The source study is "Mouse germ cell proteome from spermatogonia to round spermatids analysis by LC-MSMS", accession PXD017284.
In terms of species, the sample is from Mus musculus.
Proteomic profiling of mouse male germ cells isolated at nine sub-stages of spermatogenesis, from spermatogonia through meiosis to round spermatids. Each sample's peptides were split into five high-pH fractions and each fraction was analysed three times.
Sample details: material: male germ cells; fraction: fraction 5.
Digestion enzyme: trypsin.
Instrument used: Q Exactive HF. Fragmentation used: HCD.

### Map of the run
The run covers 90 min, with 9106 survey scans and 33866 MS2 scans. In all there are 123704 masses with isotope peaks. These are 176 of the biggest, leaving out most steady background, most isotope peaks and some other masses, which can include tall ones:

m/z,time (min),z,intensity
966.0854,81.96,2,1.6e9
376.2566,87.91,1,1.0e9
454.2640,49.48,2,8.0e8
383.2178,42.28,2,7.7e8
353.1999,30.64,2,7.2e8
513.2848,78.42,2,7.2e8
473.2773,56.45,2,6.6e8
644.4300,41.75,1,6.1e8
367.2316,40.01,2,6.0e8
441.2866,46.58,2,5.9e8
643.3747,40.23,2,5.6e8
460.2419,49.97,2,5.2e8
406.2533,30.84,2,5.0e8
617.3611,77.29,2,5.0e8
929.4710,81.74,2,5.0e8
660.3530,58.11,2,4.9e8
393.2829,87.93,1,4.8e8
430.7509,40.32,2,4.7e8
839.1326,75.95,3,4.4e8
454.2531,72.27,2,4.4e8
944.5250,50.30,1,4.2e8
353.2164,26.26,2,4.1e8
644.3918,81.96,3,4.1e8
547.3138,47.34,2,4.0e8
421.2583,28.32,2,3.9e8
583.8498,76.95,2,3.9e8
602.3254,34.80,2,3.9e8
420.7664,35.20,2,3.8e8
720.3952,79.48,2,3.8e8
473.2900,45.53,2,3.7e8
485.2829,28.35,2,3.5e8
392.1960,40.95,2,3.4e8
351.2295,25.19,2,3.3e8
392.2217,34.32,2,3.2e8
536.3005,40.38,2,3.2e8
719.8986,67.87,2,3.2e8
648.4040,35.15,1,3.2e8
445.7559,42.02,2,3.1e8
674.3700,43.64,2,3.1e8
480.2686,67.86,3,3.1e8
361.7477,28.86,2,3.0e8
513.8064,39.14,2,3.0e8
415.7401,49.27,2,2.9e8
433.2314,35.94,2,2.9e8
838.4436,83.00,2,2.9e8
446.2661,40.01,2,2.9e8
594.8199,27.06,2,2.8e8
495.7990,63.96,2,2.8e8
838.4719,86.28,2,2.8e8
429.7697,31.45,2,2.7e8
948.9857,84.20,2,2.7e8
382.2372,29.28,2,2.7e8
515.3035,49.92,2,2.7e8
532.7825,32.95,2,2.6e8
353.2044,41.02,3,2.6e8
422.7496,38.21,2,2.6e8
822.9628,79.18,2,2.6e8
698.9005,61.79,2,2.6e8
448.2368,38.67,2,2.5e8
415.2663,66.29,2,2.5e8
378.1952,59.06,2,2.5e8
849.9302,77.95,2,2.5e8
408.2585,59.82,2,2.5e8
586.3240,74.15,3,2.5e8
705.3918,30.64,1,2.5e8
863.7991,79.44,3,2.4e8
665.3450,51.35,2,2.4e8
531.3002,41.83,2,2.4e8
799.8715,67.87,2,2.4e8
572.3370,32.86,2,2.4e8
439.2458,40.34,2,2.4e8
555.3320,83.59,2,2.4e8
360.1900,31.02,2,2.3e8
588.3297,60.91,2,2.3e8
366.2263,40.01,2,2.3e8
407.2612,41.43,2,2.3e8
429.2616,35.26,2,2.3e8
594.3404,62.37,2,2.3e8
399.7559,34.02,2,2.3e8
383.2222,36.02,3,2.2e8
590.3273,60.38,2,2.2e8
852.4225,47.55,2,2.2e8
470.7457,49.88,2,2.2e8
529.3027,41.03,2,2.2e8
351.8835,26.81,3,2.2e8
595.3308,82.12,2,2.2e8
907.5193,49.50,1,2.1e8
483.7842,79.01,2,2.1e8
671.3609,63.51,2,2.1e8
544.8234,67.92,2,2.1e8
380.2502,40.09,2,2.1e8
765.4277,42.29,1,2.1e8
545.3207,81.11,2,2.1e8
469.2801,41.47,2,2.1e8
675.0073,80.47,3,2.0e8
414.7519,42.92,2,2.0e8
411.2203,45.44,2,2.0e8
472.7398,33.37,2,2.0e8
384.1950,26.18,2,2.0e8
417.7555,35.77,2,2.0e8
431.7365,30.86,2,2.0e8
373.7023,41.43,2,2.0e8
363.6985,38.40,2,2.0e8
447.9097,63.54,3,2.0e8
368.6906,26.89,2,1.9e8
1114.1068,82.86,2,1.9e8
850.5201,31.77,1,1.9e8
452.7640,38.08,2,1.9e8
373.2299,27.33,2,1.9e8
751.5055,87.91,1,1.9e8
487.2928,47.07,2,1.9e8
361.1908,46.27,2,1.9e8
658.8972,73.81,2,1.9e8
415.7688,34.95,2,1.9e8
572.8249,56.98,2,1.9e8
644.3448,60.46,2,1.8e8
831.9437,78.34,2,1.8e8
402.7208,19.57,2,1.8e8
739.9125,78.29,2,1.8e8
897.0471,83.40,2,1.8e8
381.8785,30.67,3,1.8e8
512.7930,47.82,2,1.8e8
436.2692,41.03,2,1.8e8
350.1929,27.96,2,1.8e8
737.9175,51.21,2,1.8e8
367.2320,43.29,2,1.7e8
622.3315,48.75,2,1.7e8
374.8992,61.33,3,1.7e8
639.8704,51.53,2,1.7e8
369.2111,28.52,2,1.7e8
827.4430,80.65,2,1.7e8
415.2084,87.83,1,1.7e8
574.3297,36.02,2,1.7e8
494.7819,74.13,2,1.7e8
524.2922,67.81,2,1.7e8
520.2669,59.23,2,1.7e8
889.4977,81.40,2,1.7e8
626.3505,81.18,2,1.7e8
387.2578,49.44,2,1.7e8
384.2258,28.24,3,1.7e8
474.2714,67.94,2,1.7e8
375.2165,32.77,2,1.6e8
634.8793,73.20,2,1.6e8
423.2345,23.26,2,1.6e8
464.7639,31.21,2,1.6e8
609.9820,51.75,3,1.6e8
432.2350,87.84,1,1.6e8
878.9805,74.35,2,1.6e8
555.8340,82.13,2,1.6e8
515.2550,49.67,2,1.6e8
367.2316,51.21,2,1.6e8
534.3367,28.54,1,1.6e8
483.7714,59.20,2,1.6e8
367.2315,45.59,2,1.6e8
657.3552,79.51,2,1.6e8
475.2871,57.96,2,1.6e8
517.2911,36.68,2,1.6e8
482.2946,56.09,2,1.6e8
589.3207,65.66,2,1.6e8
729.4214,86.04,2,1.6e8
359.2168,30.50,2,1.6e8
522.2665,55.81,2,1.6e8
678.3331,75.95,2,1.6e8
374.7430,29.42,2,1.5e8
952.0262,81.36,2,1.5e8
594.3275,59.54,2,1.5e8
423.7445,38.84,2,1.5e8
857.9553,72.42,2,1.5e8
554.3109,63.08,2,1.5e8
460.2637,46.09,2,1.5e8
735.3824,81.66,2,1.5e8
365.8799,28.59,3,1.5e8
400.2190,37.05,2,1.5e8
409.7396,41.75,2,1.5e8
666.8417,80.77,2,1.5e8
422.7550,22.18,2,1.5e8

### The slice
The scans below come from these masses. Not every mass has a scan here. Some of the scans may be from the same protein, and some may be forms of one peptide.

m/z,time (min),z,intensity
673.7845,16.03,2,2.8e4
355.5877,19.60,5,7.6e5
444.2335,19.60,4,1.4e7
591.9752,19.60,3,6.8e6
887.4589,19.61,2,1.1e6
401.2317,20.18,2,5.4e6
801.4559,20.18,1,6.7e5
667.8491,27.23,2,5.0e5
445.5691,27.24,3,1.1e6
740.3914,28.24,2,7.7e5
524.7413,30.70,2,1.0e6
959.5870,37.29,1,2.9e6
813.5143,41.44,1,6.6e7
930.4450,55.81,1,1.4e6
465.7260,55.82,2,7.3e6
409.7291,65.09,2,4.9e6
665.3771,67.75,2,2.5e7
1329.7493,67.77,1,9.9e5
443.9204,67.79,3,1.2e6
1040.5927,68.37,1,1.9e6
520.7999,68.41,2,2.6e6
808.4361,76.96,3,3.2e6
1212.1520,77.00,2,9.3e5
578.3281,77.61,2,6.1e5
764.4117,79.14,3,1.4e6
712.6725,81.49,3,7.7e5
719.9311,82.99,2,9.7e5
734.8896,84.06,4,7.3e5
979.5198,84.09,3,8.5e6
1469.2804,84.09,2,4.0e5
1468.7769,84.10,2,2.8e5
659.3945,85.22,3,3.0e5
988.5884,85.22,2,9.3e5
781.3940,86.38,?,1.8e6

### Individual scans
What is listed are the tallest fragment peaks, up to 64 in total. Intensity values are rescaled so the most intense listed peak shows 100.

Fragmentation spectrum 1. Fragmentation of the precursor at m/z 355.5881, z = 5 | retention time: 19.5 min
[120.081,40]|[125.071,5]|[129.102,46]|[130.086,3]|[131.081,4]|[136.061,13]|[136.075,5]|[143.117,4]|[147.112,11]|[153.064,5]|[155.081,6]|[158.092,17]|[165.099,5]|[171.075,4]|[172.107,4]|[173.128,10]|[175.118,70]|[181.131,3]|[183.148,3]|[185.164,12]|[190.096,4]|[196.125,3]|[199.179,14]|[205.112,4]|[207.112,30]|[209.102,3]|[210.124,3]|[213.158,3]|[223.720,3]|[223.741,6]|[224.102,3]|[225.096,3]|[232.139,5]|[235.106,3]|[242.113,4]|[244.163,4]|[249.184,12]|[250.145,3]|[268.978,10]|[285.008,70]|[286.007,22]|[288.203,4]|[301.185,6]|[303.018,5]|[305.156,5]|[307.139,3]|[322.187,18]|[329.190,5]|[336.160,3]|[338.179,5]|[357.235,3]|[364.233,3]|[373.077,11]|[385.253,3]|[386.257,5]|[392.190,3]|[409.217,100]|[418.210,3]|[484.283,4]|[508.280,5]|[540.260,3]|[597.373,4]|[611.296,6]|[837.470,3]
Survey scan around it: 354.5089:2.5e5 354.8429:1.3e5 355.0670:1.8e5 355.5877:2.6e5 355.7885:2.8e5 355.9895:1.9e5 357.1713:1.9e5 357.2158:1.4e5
Ion assignments: 175.118 [y1 +R], 322.187 [y2 +F], 409.217 [y3 +S], 205.112 [y3 2+], 508.280 [y4 +V], 158.092 [y1-NH3], 305.156 [y2-NH3], 392.190 [y3-NH3], 210.124 [b4-NH3 2+], 224.102 [internal PGS-H2O], 242.113 [internal PGS], 120.081 [immonium F]
Proposed peptides:
1. KVAHSDKPGSTSAVSFR, high

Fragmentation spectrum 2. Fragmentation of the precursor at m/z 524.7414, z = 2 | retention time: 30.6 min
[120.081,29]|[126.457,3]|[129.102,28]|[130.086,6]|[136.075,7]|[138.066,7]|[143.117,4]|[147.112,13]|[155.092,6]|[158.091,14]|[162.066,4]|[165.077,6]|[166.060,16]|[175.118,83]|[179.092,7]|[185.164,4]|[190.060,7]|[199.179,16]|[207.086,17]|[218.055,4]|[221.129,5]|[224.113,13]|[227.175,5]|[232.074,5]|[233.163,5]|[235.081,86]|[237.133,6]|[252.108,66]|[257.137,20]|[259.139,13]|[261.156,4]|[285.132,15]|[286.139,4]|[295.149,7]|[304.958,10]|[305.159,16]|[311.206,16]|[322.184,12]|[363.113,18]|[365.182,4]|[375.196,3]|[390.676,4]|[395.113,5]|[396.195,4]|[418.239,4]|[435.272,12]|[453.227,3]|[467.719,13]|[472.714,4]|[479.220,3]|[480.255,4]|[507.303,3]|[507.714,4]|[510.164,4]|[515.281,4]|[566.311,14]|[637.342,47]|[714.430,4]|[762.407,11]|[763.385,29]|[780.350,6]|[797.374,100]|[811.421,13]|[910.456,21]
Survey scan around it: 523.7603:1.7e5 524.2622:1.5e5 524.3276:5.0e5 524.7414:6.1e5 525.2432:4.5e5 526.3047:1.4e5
Ion assignments: 175.118 [y1 +R], 322.184 [y2 +F], 435.272 [y3 +I], 566.311 [y4 +M], 637.342 [y5 +A], 797.374 [y6 +C(+57.02)], 467.719 [y7 2+ +H], 252.108 [b2 +NH], 158.091 [y1-NH3], 305.159 [y2-NH3], 418.239 [y3-NH3], 780.350 [y6-NH3], 390.676 [y6-NH3 2+], 235.081 [b2-NH3], 395.113 [b3-NH3], 224.113 [a2], 232.074 [internal C(+57.02)A], 233.163 [internal IF-CO], 261.156 [internal IF], 363.113 [internal C(+57.02)AM], 120.081 [immonium F]
Proposed peptides:
1. NHC(+57.02)AMIFR, very high

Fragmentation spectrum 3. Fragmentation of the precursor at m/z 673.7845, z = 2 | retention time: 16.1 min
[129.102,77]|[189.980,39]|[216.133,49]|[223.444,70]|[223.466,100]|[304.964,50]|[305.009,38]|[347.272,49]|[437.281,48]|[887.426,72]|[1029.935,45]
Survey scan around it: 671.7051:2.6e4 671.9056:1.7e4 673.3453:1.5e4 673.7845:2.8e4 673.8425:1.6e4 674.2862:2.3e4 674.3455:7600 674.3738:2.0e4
Ion assignments: 887.426 [y8], 129.102 [y1-H2O]
Proposed peptides:
1. DSAADQSDSPPEK, low

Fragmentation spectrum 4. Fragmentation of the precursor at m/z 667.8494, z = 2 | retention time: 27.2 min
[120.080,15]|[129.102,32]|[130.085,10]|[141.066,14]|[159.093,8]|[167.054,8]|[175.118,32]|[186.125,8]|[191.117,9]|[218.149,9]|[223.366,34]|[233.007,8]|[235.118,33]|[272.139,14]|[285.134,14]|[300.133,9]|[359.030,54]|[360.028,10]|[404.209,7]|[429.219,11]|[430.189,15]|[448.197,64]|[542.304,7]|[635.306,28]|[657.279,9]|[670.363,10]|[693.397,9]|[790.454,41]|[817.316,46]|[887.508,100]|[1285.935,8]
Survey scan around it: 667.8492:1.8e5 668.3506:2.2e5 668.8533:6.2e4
Ion assignments: 218.149 [y2 +AK], 693.397 [y6], 790.454 [y7 +P], 887.508 [y8 +P], 448.197 [b3 +YFH], 129.102 [y1-H2O], 130.085 [y1-NH3], 430.189 [b3-H2O], 542.304 [internal PPPHL], 670.363 [internal PPPHLQ], 120.080 [immonium F]
Proposed peptides:
1. YFHPPPHLQAK, high

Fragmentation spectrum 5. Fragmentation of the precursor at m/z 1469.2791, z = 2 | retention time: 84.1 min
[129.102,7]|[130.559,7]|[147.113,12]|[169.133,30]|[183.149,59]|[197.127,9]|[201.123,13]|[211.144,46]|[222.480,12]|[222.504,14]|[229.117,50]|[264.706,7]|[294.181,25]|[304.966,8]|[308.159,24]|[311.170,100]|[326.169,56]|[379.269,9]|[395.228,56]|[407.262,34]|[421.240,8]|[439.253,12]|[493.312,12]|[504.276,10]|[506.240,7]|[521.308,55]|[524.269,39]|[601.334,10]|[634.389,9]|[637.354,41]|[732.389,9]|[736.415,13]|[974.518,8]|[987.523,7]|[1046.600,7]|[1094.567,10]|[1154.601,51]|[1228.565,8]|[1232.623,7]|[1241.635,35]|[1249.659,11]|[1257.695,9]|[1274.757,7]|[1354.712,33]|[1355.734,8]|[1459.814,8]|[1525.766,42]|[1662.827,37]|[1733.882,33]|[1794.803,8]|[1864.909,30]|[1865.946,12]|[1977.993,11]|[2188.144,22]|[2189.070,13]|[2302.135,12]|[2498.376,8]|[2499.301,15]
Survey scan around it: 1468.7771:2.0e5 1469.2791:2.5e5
Ion assignments: 147.113 [y1 +K], 294.181 [y2 +F], 395.228 [y3 +T], 524.269 [y4 +E], 637.354 [y5 +L], 736.415 [y6 +V], 1154.601 [y10], 1241.635 [y11 +S], 1354.712 [y12 +I], 1525.766 [y14 +GN], 1662.827 [y15 +H], 1733.882 [y16 +A], 1864.909 [y17 +M], 1977.993 [y18 +L], 2188.144 [y20 +PI], 1094.567 [y20 2+], 2302.135 [y21 +N], 1249.659 [y23 2+ +PV], 229.117 [b2 +EV], 326.169 [b3 +P], 439.253 [b4 +L], 129.102 [y1-H2O], 308.159 [b3-H2O], 421.240 [b4-H2O], 732.389 [b7-NH3], 1257.695 [b12-NH3], 201.123 [a2], 169.133 [internal VP-CO], 183.149 [internal PL-CO], 197.127 [internal VP], 211.144 [internal PL], 311.170 [internal PVN], 407.262 [internal VPLP], 521.308 [internal PLPVN], 634.389 [internal PVNPIL]
Proposed peptides:
1. EVPLPVNPILMAHGNISPSAYVLETFK at M+1, high

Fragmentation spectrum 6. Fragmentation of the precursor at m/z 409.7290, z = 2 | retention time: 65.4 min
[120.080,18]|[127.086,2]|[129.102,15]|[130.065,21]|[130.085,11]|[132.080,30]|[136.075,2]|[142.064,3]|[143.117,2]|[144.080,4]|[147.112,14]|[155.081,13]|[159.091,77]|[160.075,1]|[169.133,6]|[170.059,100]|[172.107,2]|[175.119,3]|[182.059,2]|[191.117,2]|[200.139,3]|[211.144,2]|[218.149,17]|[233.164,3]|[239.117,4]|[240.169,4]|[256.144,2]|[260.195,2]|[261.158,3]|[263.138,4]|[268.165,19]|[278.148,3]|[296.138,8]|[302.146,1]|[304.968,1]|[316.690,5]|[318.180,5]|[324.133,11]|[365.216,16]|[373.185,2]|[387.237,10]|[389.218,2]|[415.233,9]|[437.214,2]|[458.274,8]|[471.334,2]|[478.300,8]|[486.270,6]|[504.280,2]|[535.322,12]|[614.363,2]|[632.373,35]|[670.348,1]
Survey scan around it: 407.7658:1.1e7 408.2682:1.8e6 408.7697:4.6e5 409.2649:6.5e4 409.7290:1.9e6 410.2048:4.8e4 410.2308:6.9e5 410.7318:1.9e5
Ion assignments: 147.112 [y1 +K], 218.149 [y2 +A], 535.322 [y5 +LFG], 268.165 [y5 2+], 632.373 [y6 +P], 316.690 [y6 2+], 129.102 [y1-H2O], 130.085 [y1-NH3], 200.139 [y2-H2O], 256.144 [a2], 318.180 [internal LFG], 389.218 [internal LFGA], 415.233 [internal PLFG], 486.270 [internal PLFGA], 120.080 [immonium F], 159.091 [immonium W]
Proposed peptides:
1. WPLFGAK, low

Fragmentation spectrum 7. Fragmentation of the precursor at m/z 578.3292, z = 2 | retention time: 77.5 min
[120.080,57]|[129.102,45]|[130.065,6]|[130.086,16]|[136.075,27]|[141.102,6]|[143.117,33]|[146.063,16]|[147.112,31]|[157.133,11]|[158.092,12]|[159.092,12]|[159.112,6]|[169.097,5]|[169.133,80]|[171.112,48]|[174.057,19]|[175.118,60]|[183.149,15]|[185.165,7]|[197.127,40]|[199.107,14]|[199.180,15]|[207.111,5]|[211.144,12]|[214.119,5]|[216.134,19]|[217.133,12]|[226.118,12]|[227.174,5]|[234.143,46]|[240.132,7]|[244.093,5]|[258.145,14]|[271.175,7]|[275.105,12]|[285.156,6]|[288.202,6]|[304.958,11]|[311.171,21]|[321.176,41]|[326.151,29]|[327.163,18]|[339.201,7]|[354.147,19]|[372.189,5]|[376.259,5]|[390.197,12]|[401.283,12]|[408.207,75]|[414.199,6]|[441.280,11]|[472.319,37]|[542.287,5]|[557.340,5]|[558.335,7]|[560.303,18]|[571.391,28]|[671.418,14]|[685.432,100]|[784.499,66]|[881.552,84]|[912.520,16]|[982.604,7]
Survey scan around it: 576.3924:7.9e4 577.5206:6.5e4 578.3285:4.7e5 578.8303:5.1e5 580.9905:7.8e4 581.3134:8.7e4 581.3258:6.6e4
Ion assignments: 175.118 [y1 +R], 288.202 [y2 +I], 401.283 [y3 +L], 472.319 [y4 +A], 571.391 [y5 +V], 685.432 [y6 +N], 784.499 [y7 +V], 881.552 [y8 +P], 441.280 [y8 2+], 982.604 [y9 +T], 174.057 [b1 +(+42.01)-M], 275.105 [b2 +T], 158.092 [y1-NH3], 271.175 [y2-NH3], 354.147 [b3-H2O], 146.063 [a1], 285.156 [internal NVA], 311.171 [internal PVN]
Proposed peptides:
1. (+42.01)-MTPVNVALIR, very high

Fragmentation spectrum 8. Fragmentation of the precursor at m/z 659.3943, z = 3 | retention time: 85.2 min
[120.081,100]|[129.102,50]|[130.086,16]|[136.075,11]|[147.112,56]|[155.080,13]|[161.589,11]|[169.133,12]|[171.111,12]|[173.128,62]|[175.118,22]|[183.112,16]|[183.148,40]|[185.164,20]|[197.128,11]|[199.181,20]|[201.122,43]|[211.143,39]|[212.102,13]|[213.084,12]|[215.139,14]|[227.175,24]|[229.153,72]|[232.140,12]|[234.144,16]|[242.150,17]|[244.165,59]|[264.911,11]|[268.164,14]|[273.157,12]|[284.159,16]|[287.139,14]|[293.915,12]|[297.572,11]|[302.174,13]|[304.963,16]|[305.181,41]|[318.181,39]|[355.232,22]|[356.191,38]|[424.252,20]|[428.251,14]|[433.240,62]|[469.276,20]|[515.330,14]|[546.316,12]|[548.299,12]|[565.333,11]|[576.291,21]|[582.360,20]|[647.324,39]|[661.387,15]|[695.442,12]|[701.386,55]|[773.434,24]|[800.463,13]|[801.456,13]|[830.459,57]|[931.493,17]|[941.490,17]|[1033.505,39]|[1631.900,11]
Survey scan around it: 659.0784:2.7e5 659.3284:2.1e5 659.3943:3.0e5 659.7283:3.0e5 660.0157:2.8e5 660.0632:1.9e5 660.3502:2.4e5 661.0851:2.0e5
Ion assignments: 147.112 [y1 +K], 234.144 [y2 +S], 773.434 [y7], 830.459 [y8 +G], 356.191 [b3 +LNQ], 469.276 [b4 +L], 582.360 [b5 +L], 695.442 [b6 +L], 129.102 [y1-H2O], 130.086 [y1-NH3], 941.490 [y9-NH3], 565.333 [b5-NH3]
Proposed peptides:
1. LNQLLLPLLQGPDITLSK, high
Likely interfering peptide: M(+15.99)MAIAPNVTVMVGELVGAR/3 at m/z 659.01, with 175.118 [y1], 515.330 [y5], 701.386 [y7], 800.463 [y8], 931.493 [y9]

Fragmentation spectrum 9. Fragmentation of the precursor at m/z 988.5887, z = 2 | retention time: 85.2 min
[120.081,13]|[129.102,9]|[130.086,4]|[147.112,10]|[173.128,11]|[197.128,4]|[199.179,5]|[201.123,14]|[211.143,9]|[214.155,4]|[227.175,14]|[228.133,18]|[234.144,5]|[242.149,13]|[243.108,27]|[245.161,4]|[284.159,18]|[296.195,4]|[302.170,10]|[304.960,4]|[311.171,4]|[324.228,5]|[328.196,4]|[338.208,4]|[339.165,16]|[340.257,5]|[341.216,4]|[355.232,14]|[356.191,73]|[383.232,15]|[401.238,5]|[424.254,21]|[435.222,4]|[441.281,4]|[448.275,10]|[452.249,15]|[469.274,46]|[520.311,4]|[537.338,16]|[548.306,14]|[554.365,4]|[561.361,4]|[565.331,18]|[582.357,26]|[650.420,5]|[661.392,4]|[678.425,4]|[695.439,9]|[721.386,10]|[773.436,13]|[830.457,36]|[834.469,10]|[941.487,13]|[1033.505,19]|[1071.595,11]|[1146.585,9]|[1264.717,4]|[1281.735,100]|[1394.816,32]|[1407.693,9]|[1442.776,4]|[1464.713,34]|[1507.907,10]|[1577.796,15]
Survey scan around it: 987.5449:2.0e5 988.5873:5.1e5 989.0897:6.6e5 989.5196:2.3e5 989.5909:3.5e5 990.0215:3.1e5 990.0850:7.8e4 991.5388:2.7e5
The same neutral mass as scan 8, at another charge and at about the same time. Recurring here: that scan's b3, b4, b5, b6, y1, y2, y7 and y8.
Ion assignments: 147.112 [y1 +K], 234.144 [y2 +S], 448.275 [y4 +TL], 561.361 [y5 +I], 773.436 [y7 +PD], 830.457 [y8 +G], 1071.595 [y10 +LQ], 1281.735 [y12 +PL], 1394.816 [y13 +L], 1507.907 [y14 +L], 228.133 [b2 +LN], 356.191 [b3 +Q], 469.274 [b4 +L], 582.357 [b5 +L], 695.439 [b6 +L], 129.102 [y1-H2O], 130.086 [y1-NH3], 941.487 [y9-NH3], 1264.717 [y12-NH3], 339.165 [b3-NH3], 452.249 [b4-NH3], 565.331 [b5-NH3], 328.196 [a3], 441.281 [a4], 554.365 [a5], 173.128 [internal LS-CO], 199.179 [internal LL-CO], 201.123 [internal LS], 211.143 [internal LP], 214.155 [internal QL-CO], 227.175 [internal LL], 242.149 [internal QL], 243.108 [internal NQ], 284.159 [internal TLS-H2O], 302.170 [internal TLS], 324.228 [internal LLP], 340.257 [internal LLL], 355.232 [internal QLL]
Proposed peptides:
1. LNQLLLPLLQGPDITLSK, very high

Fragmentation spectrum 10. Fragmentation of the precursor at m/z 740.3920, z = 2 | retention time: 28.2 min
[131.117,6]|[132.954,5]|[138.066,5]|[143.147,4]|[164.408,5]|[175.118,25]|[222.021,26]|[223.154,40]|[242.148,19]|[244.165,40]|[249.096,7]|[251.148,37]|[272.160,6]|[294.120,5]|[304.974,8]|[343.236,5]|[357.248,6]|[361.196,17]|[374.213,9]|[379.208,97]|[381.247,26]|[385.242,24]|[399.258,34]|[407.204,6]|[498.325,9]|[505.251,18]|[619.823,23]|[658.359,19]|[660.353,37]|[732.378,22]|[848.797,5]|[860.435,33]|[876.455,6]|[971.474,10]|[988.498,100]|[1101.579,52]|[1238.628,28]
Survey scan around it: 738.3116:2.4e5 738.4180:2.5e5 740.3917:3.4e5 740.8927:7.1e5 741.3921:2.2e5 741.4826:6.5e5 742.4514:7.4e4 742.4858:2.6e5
Ion assignments: 175.118 [y1 +R], 374.213 [y3 +AQ], 505.251 [y4 +M], 732.378 [y6 +QV], 860.435 [y7 +Q], 988.498 [y8 +Q], 1101.579 [y9 +I], 1238.628 [y10 +H], 619.823 [y10 2+], 242.148 [b2 +LQ], 379.208 [b3 +H], 876.455 [b7], 971.474 [y8-NH3], 361.196 [b3-H2O], 223.154 [internal HI-CO], 251.148 [internal HI]
Proposed peptides:
1. LQHIQQQVMAQR, very high

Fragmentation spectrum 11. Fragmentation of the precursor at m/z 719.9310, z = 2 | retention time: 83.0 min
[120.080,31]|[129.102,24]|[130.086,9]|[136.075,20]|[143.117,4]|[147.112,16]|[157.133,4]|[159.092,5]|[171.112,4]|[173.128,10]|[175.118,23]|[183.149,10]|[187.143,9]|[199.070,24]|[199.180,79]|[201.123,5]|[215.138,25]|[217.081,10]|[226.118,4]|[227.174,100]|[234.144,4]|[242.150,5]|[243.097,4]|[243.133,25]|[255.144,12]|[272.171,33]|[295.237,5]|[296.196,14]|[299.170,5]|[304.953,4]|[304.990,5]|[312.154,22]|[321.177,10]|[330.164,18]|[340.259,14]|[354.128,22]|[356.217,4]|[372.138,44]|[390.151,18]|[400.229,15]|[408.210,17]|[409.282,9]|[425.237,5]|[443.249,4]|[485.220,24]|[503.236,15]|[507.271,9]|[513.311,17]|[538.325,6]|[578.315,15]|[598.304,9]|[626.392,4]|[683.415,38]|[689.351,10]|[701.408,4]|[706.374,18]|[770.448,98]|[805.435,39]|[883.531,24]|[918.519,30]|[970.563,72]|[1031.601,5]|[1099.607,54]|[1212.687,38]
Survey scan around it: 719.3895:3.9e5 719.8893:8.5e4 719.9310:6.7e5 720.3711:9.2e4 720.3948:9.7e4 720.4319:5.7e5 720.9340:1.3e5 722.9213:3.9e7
Ion assignments: 175.118 [y1 +R], 272.171 [y2 +P], 400.229 [y3 +Q], 513.311 [y4 +L], 626.392 [y5 +L], 683.415 [y6 +G], 770.448 [y7 +S], 883.531 [y8 +I], 970.563 [y9 +S], 1099.607 [y10 +E], 1212.687 [y11 +L], 227.174 [b2 +LL], 340.259 [b3 +L], 255.144 [y2-NH3], 538.325 [b5-H2O], 199.180 [a2], 143.117 [internal GL-CO], 171.112 [internal GL], 173.128 [internal SI-CO], 199.070 [internal ES-H2O], 201.123 [internal SI], 215.138 [internal LE-CO], 217.081 [internal ES], 226.118 [internal QP], 242.150 [internal LQ], 243.133 [internal LE], 312.154 [internal LES-H2O], 330.164 [internal LES], 356.217 [internal LLE], 443.249 [internal LLES]
Proposed peptides:
1. LLLESISGLLQPR, very high

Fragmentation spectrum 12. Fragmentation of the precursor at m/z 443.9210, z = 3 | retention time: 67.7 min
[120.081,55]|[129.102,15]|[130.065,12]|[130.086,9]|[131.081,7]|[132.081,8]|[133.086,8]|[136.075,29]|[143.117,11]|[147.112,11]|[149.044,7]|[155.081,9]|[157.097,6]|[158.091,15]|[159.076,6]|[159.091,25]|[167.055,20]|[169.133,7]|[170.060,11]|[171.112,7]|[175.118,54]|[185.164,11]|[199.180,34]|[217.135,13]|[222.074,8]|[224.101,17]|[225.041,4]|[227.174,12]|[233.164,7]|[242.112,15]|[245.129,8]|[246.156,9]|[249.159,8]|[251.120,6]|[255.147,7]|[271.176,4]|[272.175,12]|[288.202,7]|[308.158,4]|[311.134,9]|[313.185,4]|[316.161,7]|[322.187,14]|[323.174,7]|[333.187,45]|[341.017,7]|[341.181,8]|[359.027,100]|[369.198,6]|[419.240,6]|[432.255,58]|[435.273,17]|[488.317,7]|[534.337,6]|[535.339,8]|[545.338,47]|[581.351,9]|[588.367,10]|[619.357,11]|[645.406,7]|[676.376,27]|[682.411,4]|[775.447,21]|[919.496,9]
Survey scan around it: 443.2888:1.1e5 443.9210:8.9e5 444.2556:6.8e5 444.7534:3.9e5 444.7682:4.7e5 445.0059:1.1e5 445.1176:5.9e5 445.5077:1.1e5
Ion assignments: 175.118 [y1 +R], 246.156 [y2 +A], 333.187 [y3 +S], 432.255 [y4 +V], 545.338 [y5 +L], 676.376 [y6 +M], 775.447 [y7 +V], 919.496 [y9 +GS], 227.174 [b2 +LL], 158.091 [y1-NH3], 316.161 [y3-NH3], 199.180 [a2], 224.101 [internal SPG-H2O], 242.112 [internal SPG], 341.181 [internal PGSV]
Proposed peptides:
1. LLSPGSVMLVSAR, very high
Likely interfering peptide: LAHPVQFVFLR/3 at m/z 442.93, with 288.202 [y2], 322.187 [b3], 419.240 [b4], 435.273 [y3], 534.337 [y4]

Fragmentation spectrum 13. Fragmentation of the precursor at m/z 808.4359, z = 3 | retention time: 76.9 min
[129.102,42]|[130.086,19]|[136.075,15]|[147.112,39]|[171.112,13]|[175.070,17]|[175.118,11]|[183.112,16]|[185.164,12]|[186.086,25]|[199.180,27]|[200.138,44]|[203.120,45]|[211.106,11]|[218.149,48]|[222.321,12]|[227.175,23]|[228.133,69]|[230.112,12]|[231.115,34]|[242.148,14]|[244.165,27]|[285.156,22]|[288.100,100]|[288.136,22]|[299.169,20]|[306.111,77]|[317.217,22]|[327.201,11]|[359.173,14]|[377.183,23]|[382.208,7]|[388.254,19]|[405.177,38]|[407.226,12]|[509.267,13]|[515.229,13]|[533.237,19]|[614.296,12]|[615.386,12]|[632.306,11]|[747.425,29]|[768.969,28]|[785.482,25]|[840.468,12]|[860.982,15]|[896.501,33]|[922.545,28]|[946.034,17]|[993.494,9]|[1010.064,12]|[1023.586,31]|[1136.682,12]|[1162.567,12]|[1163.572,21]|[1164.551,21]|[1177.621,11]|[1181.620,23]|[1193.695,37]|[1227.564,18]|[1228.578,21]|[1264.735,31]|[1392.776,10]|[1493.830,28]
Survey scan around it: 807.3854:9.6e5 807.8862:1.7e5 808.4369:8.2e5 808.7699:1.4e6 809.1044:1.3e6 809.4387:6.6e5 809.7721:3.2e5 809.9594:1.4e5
Ion assignments: 147.112 [y1 +K], 218.149 [y2 +A], 317.217 [y3 +V], 388.254 [y4 +A], 615.386 [y6 +NL], 785.482 [y8 +GI], 922.545 [y9 +H], 1023.586 [y10 +T], 1136.682 [y11 +L], 1193.695 [y12 +G], 1264.735 [y13 +A], 1392.776 [y14 +Q], 1493.830 [y15 +T], 747.425 [y15 2+], 860.982 [y17 2+ +NI], 896.501 [y18 2+ +A], 946.034 [y19 2+ +V], 1010.064 [y20 2+ +Q], 175.070 [b2 +SS], 306.111 [b3 +M], 405.177 [b4 +V], 533.237 [b5 +Q], 632.306 [b6 +V], 129.102 [y1-H2O], 130.086 [y1-NH3], 200.138 [y2-H2O], 288.100 [b3-H2O], 515.229 [b5-H2O], 614.296 [b6-H2O], 377.183 [a4], 171.112 [internal VA], 186.086 [internal AN], 203.120 [internal MV-CO], 228.133 [internal VQ], 230.112 [internal TQ], 231.115 [internal MV], 242.148 [internal AGL], 285.156 [internal VAN], 299.169 [internal QVA], 327.201 [internal VQV], 359.173 [internal MVQ]
Proposed peptides:
1. SSMVQVANITQAGLTHGINLAVAK, very high

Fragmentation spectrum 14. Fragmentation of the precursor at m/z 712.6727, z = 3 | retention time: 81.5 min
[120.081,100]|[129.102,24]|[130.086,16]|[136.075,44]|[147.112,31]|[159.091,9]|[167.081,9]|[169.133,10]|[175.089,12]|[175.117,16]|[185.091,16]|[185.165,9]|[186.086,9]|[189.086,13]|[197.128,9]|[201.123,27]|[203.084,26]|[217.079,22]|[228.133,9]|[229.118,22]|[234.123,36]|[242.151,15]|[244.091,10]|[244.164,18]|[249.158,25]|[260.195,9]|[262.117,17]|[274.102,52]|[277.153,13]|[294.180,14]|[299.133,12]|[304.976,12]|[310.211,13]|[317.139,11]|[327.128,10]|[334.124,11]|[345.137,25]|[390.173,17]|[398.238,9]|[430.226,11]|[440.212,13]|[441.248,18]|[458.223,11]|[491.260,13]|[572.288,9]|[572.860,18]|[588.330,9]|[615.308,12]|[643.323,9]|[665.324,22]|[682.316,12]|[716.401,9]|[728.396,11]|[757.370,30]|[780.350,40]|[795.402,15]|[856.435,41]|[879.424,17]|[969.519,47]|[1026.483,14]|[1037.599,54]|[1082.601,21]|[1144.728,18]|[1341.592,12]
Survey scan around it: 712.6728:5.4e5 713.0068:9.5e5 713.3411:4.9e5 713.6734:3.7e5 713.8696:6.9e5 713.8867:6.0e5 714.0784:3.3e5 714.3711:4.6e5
Ion assignments: 147.112 [y1 +K], 260.195 [y2 +L], 491.260 [y4 +C(+57.02)A], 665.324 [y6 +SS], 780.350 [y7 +D], 879.424 [y8 +V], 440.212 [y8 2+], 1026.483 [y9 +F], 277.153 [b2 +IY], 682.316 [b6], 795.402 [b7 +I], 129.102 [y1-H2O], 130.086 [y1-NH3], 249.158 [a2], 120.081 [immonium F], 136.075 [immonium Y]
Proposed peptides:
1. IYFGSNIPSMFVDSSC(+57.02)ALK, very high

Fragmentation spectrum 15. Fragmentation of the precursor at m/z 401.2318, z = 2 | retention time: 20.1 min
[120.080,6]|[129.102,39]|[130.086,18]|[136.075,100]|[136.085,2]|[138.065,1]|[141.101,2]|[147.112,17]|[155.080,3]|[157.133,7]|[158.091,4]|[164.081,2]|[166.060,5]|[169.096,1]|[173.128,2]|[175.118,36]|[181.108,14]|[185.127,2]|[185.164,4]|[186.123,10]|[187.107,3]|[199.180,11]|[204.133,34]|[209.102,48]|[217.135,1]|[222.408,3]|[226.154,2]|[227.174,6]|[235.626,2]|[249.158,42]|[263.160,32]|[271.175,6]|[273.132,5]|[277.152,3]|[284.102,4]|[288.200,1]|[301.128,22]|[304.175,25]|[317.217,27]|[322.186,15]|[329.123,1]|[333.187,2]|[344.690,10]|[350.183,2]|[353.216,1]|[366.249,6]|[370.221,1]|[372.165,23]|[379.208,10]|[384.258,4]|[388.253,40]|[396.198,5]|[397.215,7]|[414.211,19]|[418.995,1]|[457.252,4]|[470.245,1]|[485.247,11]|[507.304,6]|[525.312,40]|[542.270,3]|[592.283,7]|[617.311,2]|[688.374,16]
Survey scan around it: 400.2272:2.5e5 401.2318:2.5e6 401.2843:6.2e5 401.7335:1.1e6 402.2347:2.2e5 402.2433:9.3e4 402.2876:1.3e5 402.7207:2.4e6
Ion assignments: 147.112 [y1 +K], 204.133 [y2 +G], 317.217 [y3 +L], 388.253 [y4 +A], 525.312 [y5 +H], 263.160 [y5 2+], 688.374 [y6 +Y], 344.690 [y6 2+], 277.152 [b2 +LY], 414.211 [b3 +H], 485.247 [b4 +A], 129.102 [y1-H2O], 130.086 [y1-NH3], 186.123 [y2-H2O], 187.107 [y2-NH3], 396.198 [b3-H2O], 249.158 [a2], 457.252 [a4], 157.133 [internal AL-CO], 181.108 [internal HA-CO], 185.127 [internal AL], 209.102 [internal HA], 273.132 [internal YH-CO], 301.128 [internal YH], 322.186 [internal HAL], 372.165 [internal YHA], 379.208 [internal HALG], 136.075 [immonium Y]
Proposed peptides:
1. LYHALGK, very high

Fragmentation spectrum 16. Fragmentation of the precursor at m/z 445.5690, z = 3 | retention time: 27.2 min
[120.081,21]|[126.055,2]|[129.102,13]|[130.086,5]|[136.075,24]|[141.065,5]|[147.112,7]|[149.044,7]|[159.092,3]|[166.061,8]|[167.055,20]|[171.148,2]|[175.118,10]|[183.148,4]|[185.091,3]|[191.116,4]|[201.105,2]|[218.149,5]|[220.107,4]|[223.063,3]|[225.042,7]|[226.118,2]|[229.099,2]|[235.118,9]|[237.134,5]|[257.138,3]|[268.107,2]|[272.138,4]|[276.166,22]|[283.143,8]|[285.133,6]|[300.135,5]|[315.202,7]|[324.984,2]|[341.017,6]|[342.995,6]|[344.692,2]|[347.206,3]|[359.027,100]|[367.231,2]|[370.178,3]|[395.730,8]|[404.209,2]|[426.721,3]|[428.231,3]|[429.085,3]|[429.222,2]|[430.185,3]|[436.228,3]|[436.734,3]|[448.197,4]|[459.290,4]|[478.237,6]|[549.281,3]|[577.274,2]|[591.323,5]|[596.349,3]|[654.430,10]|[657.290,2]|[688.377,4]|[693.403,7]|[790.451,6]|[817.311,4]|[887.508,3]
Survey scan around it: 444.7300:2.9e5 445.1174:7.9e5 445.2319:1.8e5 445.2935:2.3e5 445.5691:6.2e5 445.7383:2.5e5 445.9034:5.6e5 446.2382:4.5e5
Same neutral mass as scan 4, in a different charge state and at about the same time. Shared peaks include scan 4's b3, y2, y6, y7 and y8.
Ion assignments: 147.112 [y1 +K], 218.149 [y2 +A], 459.290 [y4 +LQ], 596.349 [y5 +H], 693.403 [y6 +P], 347.206 [y6 2+], 790.451 [y7 +P], 395.730 [y7 2+], 887.508 [y8 +P], 448.197 [b3 +YFH], 370.178 [b6 2+ +PPP], 129.102 [y1-H2O], 130.086 [y1-NH3], 430.185 [b3-H2O], 283.143 [a2], 429.222 [internal HPPP], 120.081 [immonium F], 136.075 [immonium Y]
Proposed peptides:
1. YFHPPPHLQAK, very high

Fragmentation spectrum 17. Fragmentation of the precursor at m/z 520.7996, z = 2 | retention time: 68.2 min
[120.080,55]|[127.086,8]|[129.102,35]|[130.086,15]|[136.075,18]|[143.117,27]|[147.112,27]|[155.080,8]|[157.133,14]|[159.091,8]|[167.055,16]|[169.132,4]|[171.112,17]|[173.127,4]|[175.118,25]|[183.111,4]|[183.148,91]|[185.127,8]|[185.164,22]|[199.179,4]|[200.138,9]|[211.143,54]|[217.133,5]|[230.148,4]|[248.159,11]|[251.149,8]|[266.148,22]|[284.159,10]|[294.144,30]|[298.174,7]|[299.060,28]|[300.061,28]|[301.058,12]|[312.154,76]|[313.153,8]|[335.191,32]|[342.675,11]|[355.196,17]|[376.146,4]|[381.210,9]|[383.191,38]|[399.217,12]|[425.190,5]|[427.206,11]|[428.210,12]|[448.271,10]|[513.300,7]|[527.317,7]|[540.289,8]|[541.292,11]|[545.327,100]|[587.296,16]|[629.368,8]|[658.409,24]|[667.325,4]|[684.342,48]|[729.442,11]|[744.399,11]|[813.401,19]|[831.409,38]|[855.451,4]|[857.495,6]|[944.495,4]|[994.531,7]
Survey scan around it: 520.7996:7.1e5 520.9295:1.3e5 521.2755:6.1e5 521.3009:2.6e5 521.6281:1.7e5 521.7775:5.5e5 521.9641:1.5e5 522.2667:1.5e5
Ion assignments: 147.112 [y1 +K], 248.159 [y2 +T], 335.191 [y3 +S], 448.271 [y4 +L], 545.327 [y5 +P], 658.409 [y6 +L], 729.442 [y7 +A], 312.154 [b3 +(-17.03)-QSL], 383.191 [b4 +A], 129.102 [y1-H2O], 130.086 [y1-NH3], 230.148 [y2-H2O], 527.317 [y5-H2O], 294.144 [b3-H2O], 284.159 [a3], 355.196 [a4], 298.174 [internal PLS]
Proposed peptides:
1. (-17.03)-QSLALPLSTK, very high

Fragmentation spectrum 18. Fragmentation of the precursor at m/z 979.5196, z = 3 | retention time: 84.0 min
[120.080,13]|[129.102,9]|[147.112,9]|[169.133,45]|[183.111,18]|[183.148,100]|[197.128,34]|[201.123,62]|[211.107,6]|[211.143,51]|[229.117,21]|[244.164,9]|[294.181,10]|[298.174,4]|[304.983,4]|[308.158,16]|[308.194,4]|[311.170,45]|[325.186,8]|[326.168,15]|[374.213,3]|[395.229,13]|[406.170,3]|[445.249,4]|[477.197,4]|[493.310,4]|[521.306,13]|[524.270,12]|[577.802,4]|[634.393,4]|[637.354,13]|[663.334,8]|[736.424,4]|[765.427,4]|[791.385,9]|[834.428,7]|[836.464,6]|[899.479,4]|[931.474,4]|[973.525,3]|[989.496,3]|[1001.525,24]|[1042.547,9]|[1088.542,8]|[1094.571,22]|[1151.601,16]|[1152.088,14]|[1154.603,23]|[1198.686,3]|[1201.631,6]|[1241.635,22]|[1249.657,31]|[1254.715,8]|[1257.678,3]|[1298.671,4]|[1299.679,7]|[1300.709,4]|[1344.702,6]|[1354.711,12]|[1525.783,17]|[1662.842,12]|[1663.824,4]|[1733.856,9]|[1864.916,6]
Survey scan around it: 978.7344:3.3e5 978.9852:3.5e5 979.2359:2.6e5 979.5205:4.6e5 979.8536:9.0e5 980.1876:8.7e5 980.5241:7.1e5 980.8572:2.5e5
Ion assignments: 147.112 [y1 +K], 294.181 [y2 +F], 395.229 [y3 +T], 524.270 [y4 +E], 637.354 [y5 +L], 736.424 [y6 +V], 899.479 [y7 +Y], 1154.603 [y10 +PSA], 577.802 [y10 2+], 1241.635 [y11 +S], 1354.711 [y12 +I], 1525.783 [y14 +GN], 1662.842 [y15 +H], 1733.856 [y16 +A], 1864.916 [y17 +M], 989.496 [y18 2+ +L], 1094.571 [y20 2+ +PI], 1151.601 [y21 2+ +N], 1249.657 [y23 2+ +PV], 229.117 [b2 +EV], 326.168 [b3 +P], 129.102 [y1-H2O], 211.107 [b2-H2O], 308.158 [b3-H2O], 1257.678 [b12-NH3], 201.123 [a2], 298.174 [a3], 973.525 [p-H2O 3+], 169.133 [internal VP-CO], 183.148 [internal PL-CO], 197.128 [internal VP], 211.143 [internal PL], 308.194 [internal PLP], 311.170 [internal PVN], 325.186 [internal NPI], 521.306 [internal PLPVN], 634.393 [internal PVNPIL], 120.080 [immonium F]
Proposed peptides:
1. EVPLPVNPILMAHGNISPSAYVLETFK, very high

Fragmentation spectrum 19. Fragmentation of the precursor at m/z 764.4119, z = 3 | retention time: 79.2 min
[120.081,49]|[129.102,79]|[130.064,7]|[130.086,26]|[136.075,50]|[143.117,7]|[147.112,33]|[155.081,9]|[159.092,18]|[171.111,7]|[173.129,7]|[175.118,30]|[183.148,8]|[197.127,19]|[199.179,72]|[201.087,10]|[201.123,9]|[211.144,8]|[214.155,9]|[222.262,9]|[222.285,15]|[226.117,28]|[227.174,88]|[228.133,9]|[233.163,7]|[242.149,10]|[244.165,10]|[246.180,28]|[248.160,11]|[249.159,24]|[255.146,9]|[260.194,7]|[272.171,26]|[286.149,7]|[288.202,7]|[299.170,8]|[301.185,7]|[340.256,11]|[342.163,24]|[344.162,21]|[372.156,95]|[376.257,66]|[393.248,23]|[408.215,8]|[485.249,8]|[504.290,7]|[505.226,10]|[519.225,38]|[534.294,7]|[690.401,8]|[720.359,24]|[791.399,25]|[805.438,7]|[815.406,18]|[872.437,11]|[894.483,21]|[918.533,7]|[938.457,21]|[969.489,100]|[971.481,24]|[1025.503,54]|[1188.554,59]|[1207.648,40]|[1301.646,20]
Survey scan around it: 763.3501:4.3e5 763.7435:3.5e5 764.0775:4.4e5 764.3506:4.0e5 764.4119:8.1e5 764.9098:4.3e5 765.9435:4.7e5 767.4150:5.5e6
Ion assignments: no ion series assigned
Proposed peptides: none found

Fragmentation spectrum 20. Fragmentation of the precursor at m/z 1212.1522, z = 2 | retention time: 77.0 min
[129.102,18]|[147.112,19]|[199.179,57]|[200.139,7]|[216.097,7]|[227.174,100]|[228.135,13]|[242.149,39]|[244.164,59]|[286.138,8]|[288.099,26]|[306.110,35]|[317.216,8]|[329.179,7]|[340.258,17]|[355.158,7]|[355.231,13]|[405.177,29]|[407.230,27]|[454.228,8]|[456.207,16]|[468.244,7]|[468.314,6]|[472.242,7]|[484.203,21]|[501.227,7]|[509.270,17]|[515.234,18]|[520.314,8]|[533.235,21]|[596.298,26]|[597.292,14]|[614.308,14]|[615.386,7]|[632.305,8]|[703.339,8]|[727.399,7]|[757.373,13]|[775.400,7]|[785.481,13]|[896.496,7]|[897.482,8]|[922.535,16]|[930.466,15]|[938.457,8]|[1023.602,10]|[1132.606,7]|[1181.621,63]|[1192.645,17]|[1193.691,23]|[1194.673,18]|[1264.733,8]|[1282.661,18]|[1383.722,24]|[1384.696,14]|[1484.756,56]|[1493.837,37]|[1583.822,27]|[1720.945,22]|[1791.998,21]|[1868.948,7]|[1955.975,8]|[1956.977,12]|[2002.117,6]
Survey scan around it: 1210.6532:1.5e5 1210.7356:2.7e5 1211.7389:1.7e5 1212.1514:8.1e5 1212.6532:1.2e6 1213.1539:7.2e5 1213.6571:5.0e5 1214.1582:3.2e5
Same neutral mass as scan 13, in a different charge state and at about the same time. The peaks in common include scan 13's y6, y8, y9, y10, y12, y13, y15 and y18 2+.
Ion assignments: 147.112 [y1 +K], 317.216 [y3 +VA], 615.386 [y6 +NLA], 785.481 [y8 +GI], 922.535 [y9 +H], 1023.602 [y10 +T], 1193.691 [y12 +GL], 1264.733 [y13 +A], 1493.837 [y15 +TQ], 1720.945 [y17 +NI], 1791.998 [y18 +A], 896.496 [y18 2+], 306.110 [b3 +SSM], 405.177 [b4 +V], 533.235 [b5 +Q], 632.305 [b6 +V], 703.339 [b7 +A], 930.466 [b9 +NI], 129.102 [y1-H2O], 200.139 [y2-H2O], 2002.117 [y20-NH3], 288.099 [b3-H2O], 515.234 [b5-H2O], 242.149 [internal AGL], 329.179 [internal NIT], 355.231 [internal LAVA]
Proposed peptides:
1. SSMVQVANITQAGLTHGINLAVAK, very high

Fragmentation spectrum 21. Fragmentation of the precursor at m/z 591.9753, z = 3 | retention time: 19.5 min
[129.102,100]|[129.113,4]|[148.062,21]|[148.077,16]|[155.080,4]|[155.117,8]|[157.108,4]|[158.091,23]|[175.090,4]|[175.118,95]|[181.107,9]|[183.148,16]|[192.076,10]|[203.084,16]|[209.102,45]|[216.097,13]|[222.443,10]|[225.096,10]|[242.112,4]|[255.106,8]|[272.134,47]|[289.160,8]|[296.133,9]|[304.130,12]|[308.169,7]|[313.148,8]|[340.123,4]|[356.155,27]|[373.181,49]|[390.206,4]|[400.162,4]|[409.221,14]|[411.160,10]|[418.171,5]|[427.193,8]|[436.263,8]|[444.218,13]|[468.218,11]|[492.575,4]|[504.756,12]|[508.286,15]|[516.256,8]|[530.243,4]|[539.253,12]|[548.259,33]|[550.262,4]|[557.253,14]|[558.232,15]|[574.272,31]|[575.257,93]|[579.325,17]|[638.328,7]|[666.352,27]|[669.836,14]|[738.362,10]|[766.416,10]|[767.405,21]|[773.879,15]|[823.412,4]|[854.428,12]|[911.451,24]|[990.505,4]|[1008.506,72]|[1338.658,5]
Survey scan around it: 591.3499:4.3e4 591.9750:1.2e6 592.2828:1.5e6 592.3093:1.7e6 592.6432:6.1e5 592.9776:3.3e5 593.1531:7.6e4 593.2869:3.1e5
Same neutral mass as scan 1, in a different charge state and at about the same time. The peaks in common include scan 1's y1, y3 and y4.
Ion assignments: 175.118 [y1 +R], 409.221 [y3 +SF], 508.286 [y4 +V], 579.325 [y5 +A], 666.352 [y6 +S], 767.405 [y7 +T], 854.428 [y8 +S], 911.451 [y9 +G], 1008.506 [y10 +P], 504.756 [y10 2+], 1338.658 [y13 +SDK], 669.836 [y13 2+], 738.362 [y14 2+ +H], 492.575 [y14 3+], 773.879 [y15 2+ +A], 516.256 [y15 3+], 823.412 [y16 2+ +V], 436.263 [b4], 638.328 [b6 +SD], 766.416 [b7 +K], 157.108 [y1-H2O], 158.091 [y1-NH3], 990.505 [b10-NH3], 242.112 [internal PGS], 296.133 [internal AHS], 308.169 [internal VAH], 340.123 [internal HSD], 411.160 [internal AHSD], 468.218 [internal HSDK], 129.113 [immonium R]
Proposed peptides:
1. KVAHSDKPGSTSAVSFR, very high

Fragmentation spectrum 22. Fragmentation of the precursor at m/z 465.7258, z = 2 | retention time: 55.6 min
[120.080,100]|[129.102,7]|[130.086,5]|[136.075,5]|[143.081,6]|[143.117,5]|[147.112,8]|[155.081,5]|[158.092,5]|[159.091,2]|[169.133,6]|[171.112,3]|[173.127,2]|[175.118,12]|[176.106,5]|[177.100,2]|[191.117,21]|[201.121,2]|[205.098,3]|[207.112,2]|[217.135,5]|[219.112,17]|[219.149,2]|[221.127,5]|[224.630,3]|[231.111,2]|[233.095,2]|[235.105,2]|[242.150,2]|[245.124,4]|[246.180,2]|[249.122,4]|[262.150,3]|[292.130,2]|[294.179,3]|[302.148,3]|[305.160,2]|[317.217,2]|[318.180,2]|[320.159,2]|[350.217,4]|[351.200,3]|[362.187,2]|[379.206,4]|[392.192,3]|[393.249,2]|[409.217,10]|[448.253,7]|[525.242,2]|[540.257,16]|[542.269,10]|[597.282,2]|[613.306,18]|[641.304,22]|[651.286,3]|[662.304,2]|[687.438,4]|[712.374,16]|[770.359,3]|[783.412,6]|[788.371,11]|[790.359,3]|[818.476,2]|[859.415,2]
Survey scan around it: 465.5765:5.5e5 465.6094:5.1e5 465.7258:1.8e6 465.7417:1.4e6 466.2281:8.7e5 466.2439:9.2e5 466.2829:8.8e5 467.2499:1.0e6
Ion assignments: 175.118 [y1 +R], 262.150 [y2 +S], 409.217 [y3 +F], 540.257 [y4 +M], 641.304 [y5 +T], 788.371 [y6 +F], 859.415 [y7 +A], 143.081 [b2 +AA], 158.092 [y1-NH3], 245.124 [y2-NH3], 392.192 [y3-NH3], 770.359 [y6-H2O], 205.098 [internal TM-CO], 207.112 [internal FS-CO], 221.127 [internal FT-CO], 231.111 [internal FT-H2O], 233.095 [internal TM], 235.105 [internal FS], 249.122 [internal FT], 302.148 [internal AFT-H2O], 320.159 [internal AFT], 120.080 [immonium F]
Proposed peptides:
1. AAFTMFSR, very high
Likely interfering peptide: FAVAYGFR/2 at m/z 465.74, with 219.112 [b2], 318.180 [b3], 379.206 [y3], 542.269 [y4], 613.306 [y5], 712.374 [y6], 783.412 [y7]

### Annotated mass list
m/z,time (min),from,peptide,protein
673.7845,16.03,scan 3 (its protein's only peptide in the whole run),DSAADQSDSPPEK (uncertain),"Ogfrl1, if the peptide is right (rests on one peptide)"
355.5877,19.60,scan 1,KVAHSDKPGSTSAVSFR,Vapa
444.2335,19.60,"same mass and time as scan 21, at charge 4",KVAHSDKPGSTSAVSFR,Vapa
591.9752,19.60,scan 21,KVAHSDKPGSTSAVSFR,Vapa
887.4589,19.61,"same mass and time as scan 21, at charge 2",KVAHSDKPGSTSAVSFR,Vapa
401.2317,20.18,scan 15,LYHALGK,Anapc5
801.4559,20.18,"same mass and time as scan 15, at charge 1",LYHALGK,Anapc5
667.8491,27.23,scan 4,YFHPPPHLQAK,Mbnl3
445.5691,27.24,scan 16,YFHPPPHLQAK,Mbnl3
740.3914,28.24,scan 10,LQHIQQQVMAQR,Trim24
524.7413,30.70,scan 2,NHC(+57.02)AMIFR,Anapc5
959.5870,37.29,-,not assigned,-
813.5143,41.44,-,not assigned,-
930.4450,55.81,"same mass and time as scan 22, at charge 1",AAFTMFSR,Ctsa
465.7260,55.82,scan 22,AAFTMFSR,Ctsa
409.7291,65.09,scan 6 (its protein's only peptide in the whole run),WPLFGAK (only a guess),"Plekhh1, if the peptide is right (rests on one peptide)"
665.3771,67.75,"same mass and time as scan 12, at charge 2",LLSPGSVMLVSAR,Spr
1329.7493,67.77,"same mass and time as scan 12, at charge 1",LLSPGSVMLVSAR,Spr
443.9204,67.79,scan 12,LLSPGSVMLVSAR,Spr
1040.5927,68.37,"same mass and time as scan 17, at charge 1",(-17.03)-QSLALPLSTK,Uhrf1
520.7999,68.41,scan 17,(-17.03)-QSLALPLSTK,Uhrf1
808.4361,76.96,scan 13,SSMVQVANITQAGLTHGINLAVAK,Inpp5f
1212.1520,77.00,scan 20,SSMVQVANITQAGLTHGINLAVAK,Inpp5f
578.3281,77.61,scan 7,(+42.01)-MTPVNVALIR,Mbnl3
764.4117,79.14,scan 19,not assigned,-
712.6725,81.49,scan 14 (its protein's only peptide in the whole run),IYFGSNIPSMFVDSSC(+57.02)ALK,Erlin1 (rests on one peptide)
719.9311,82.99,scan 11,LLLESISGLLQPR,Pelp1
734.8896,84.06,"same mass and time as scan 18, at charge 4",EVPLPVNPILMAHGNISPSAYVLETFK,Wdr3
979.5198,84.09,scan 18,EVPLPVNPILMAHGNISPSAYVLETFK,Wdr3
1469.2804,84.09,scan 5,EVPLPVNPILMAHGNISPSAYVLETFK at M+1,Wdr3
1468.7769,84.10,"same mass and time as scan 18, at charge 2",EVPLPVNPILMAHGNISPSAYVLETFK,Wdr3
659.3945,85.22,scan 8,LNQLLLPLLQGPDITLSK,Anapc5
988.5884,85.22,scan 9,LNQLLLPLLQGPDITLSK,Anapc5
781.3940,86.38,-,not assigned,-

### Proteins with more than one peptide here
- Scans 2, 8, 9 and 15: 3 peptides of Anaphase-promoting complex subunit 5 (Anapc5, Q8BTZ4). These scans cover residues 48-65, 705-711 and 716-723 of its 740 residues.
- Scans 4, 7 and 16: 2 peptides of Muscleblind-like protein 3 (Mbnl3, Q8R003). These scans cover residues 1-10 and 231-241 of its 342 residues.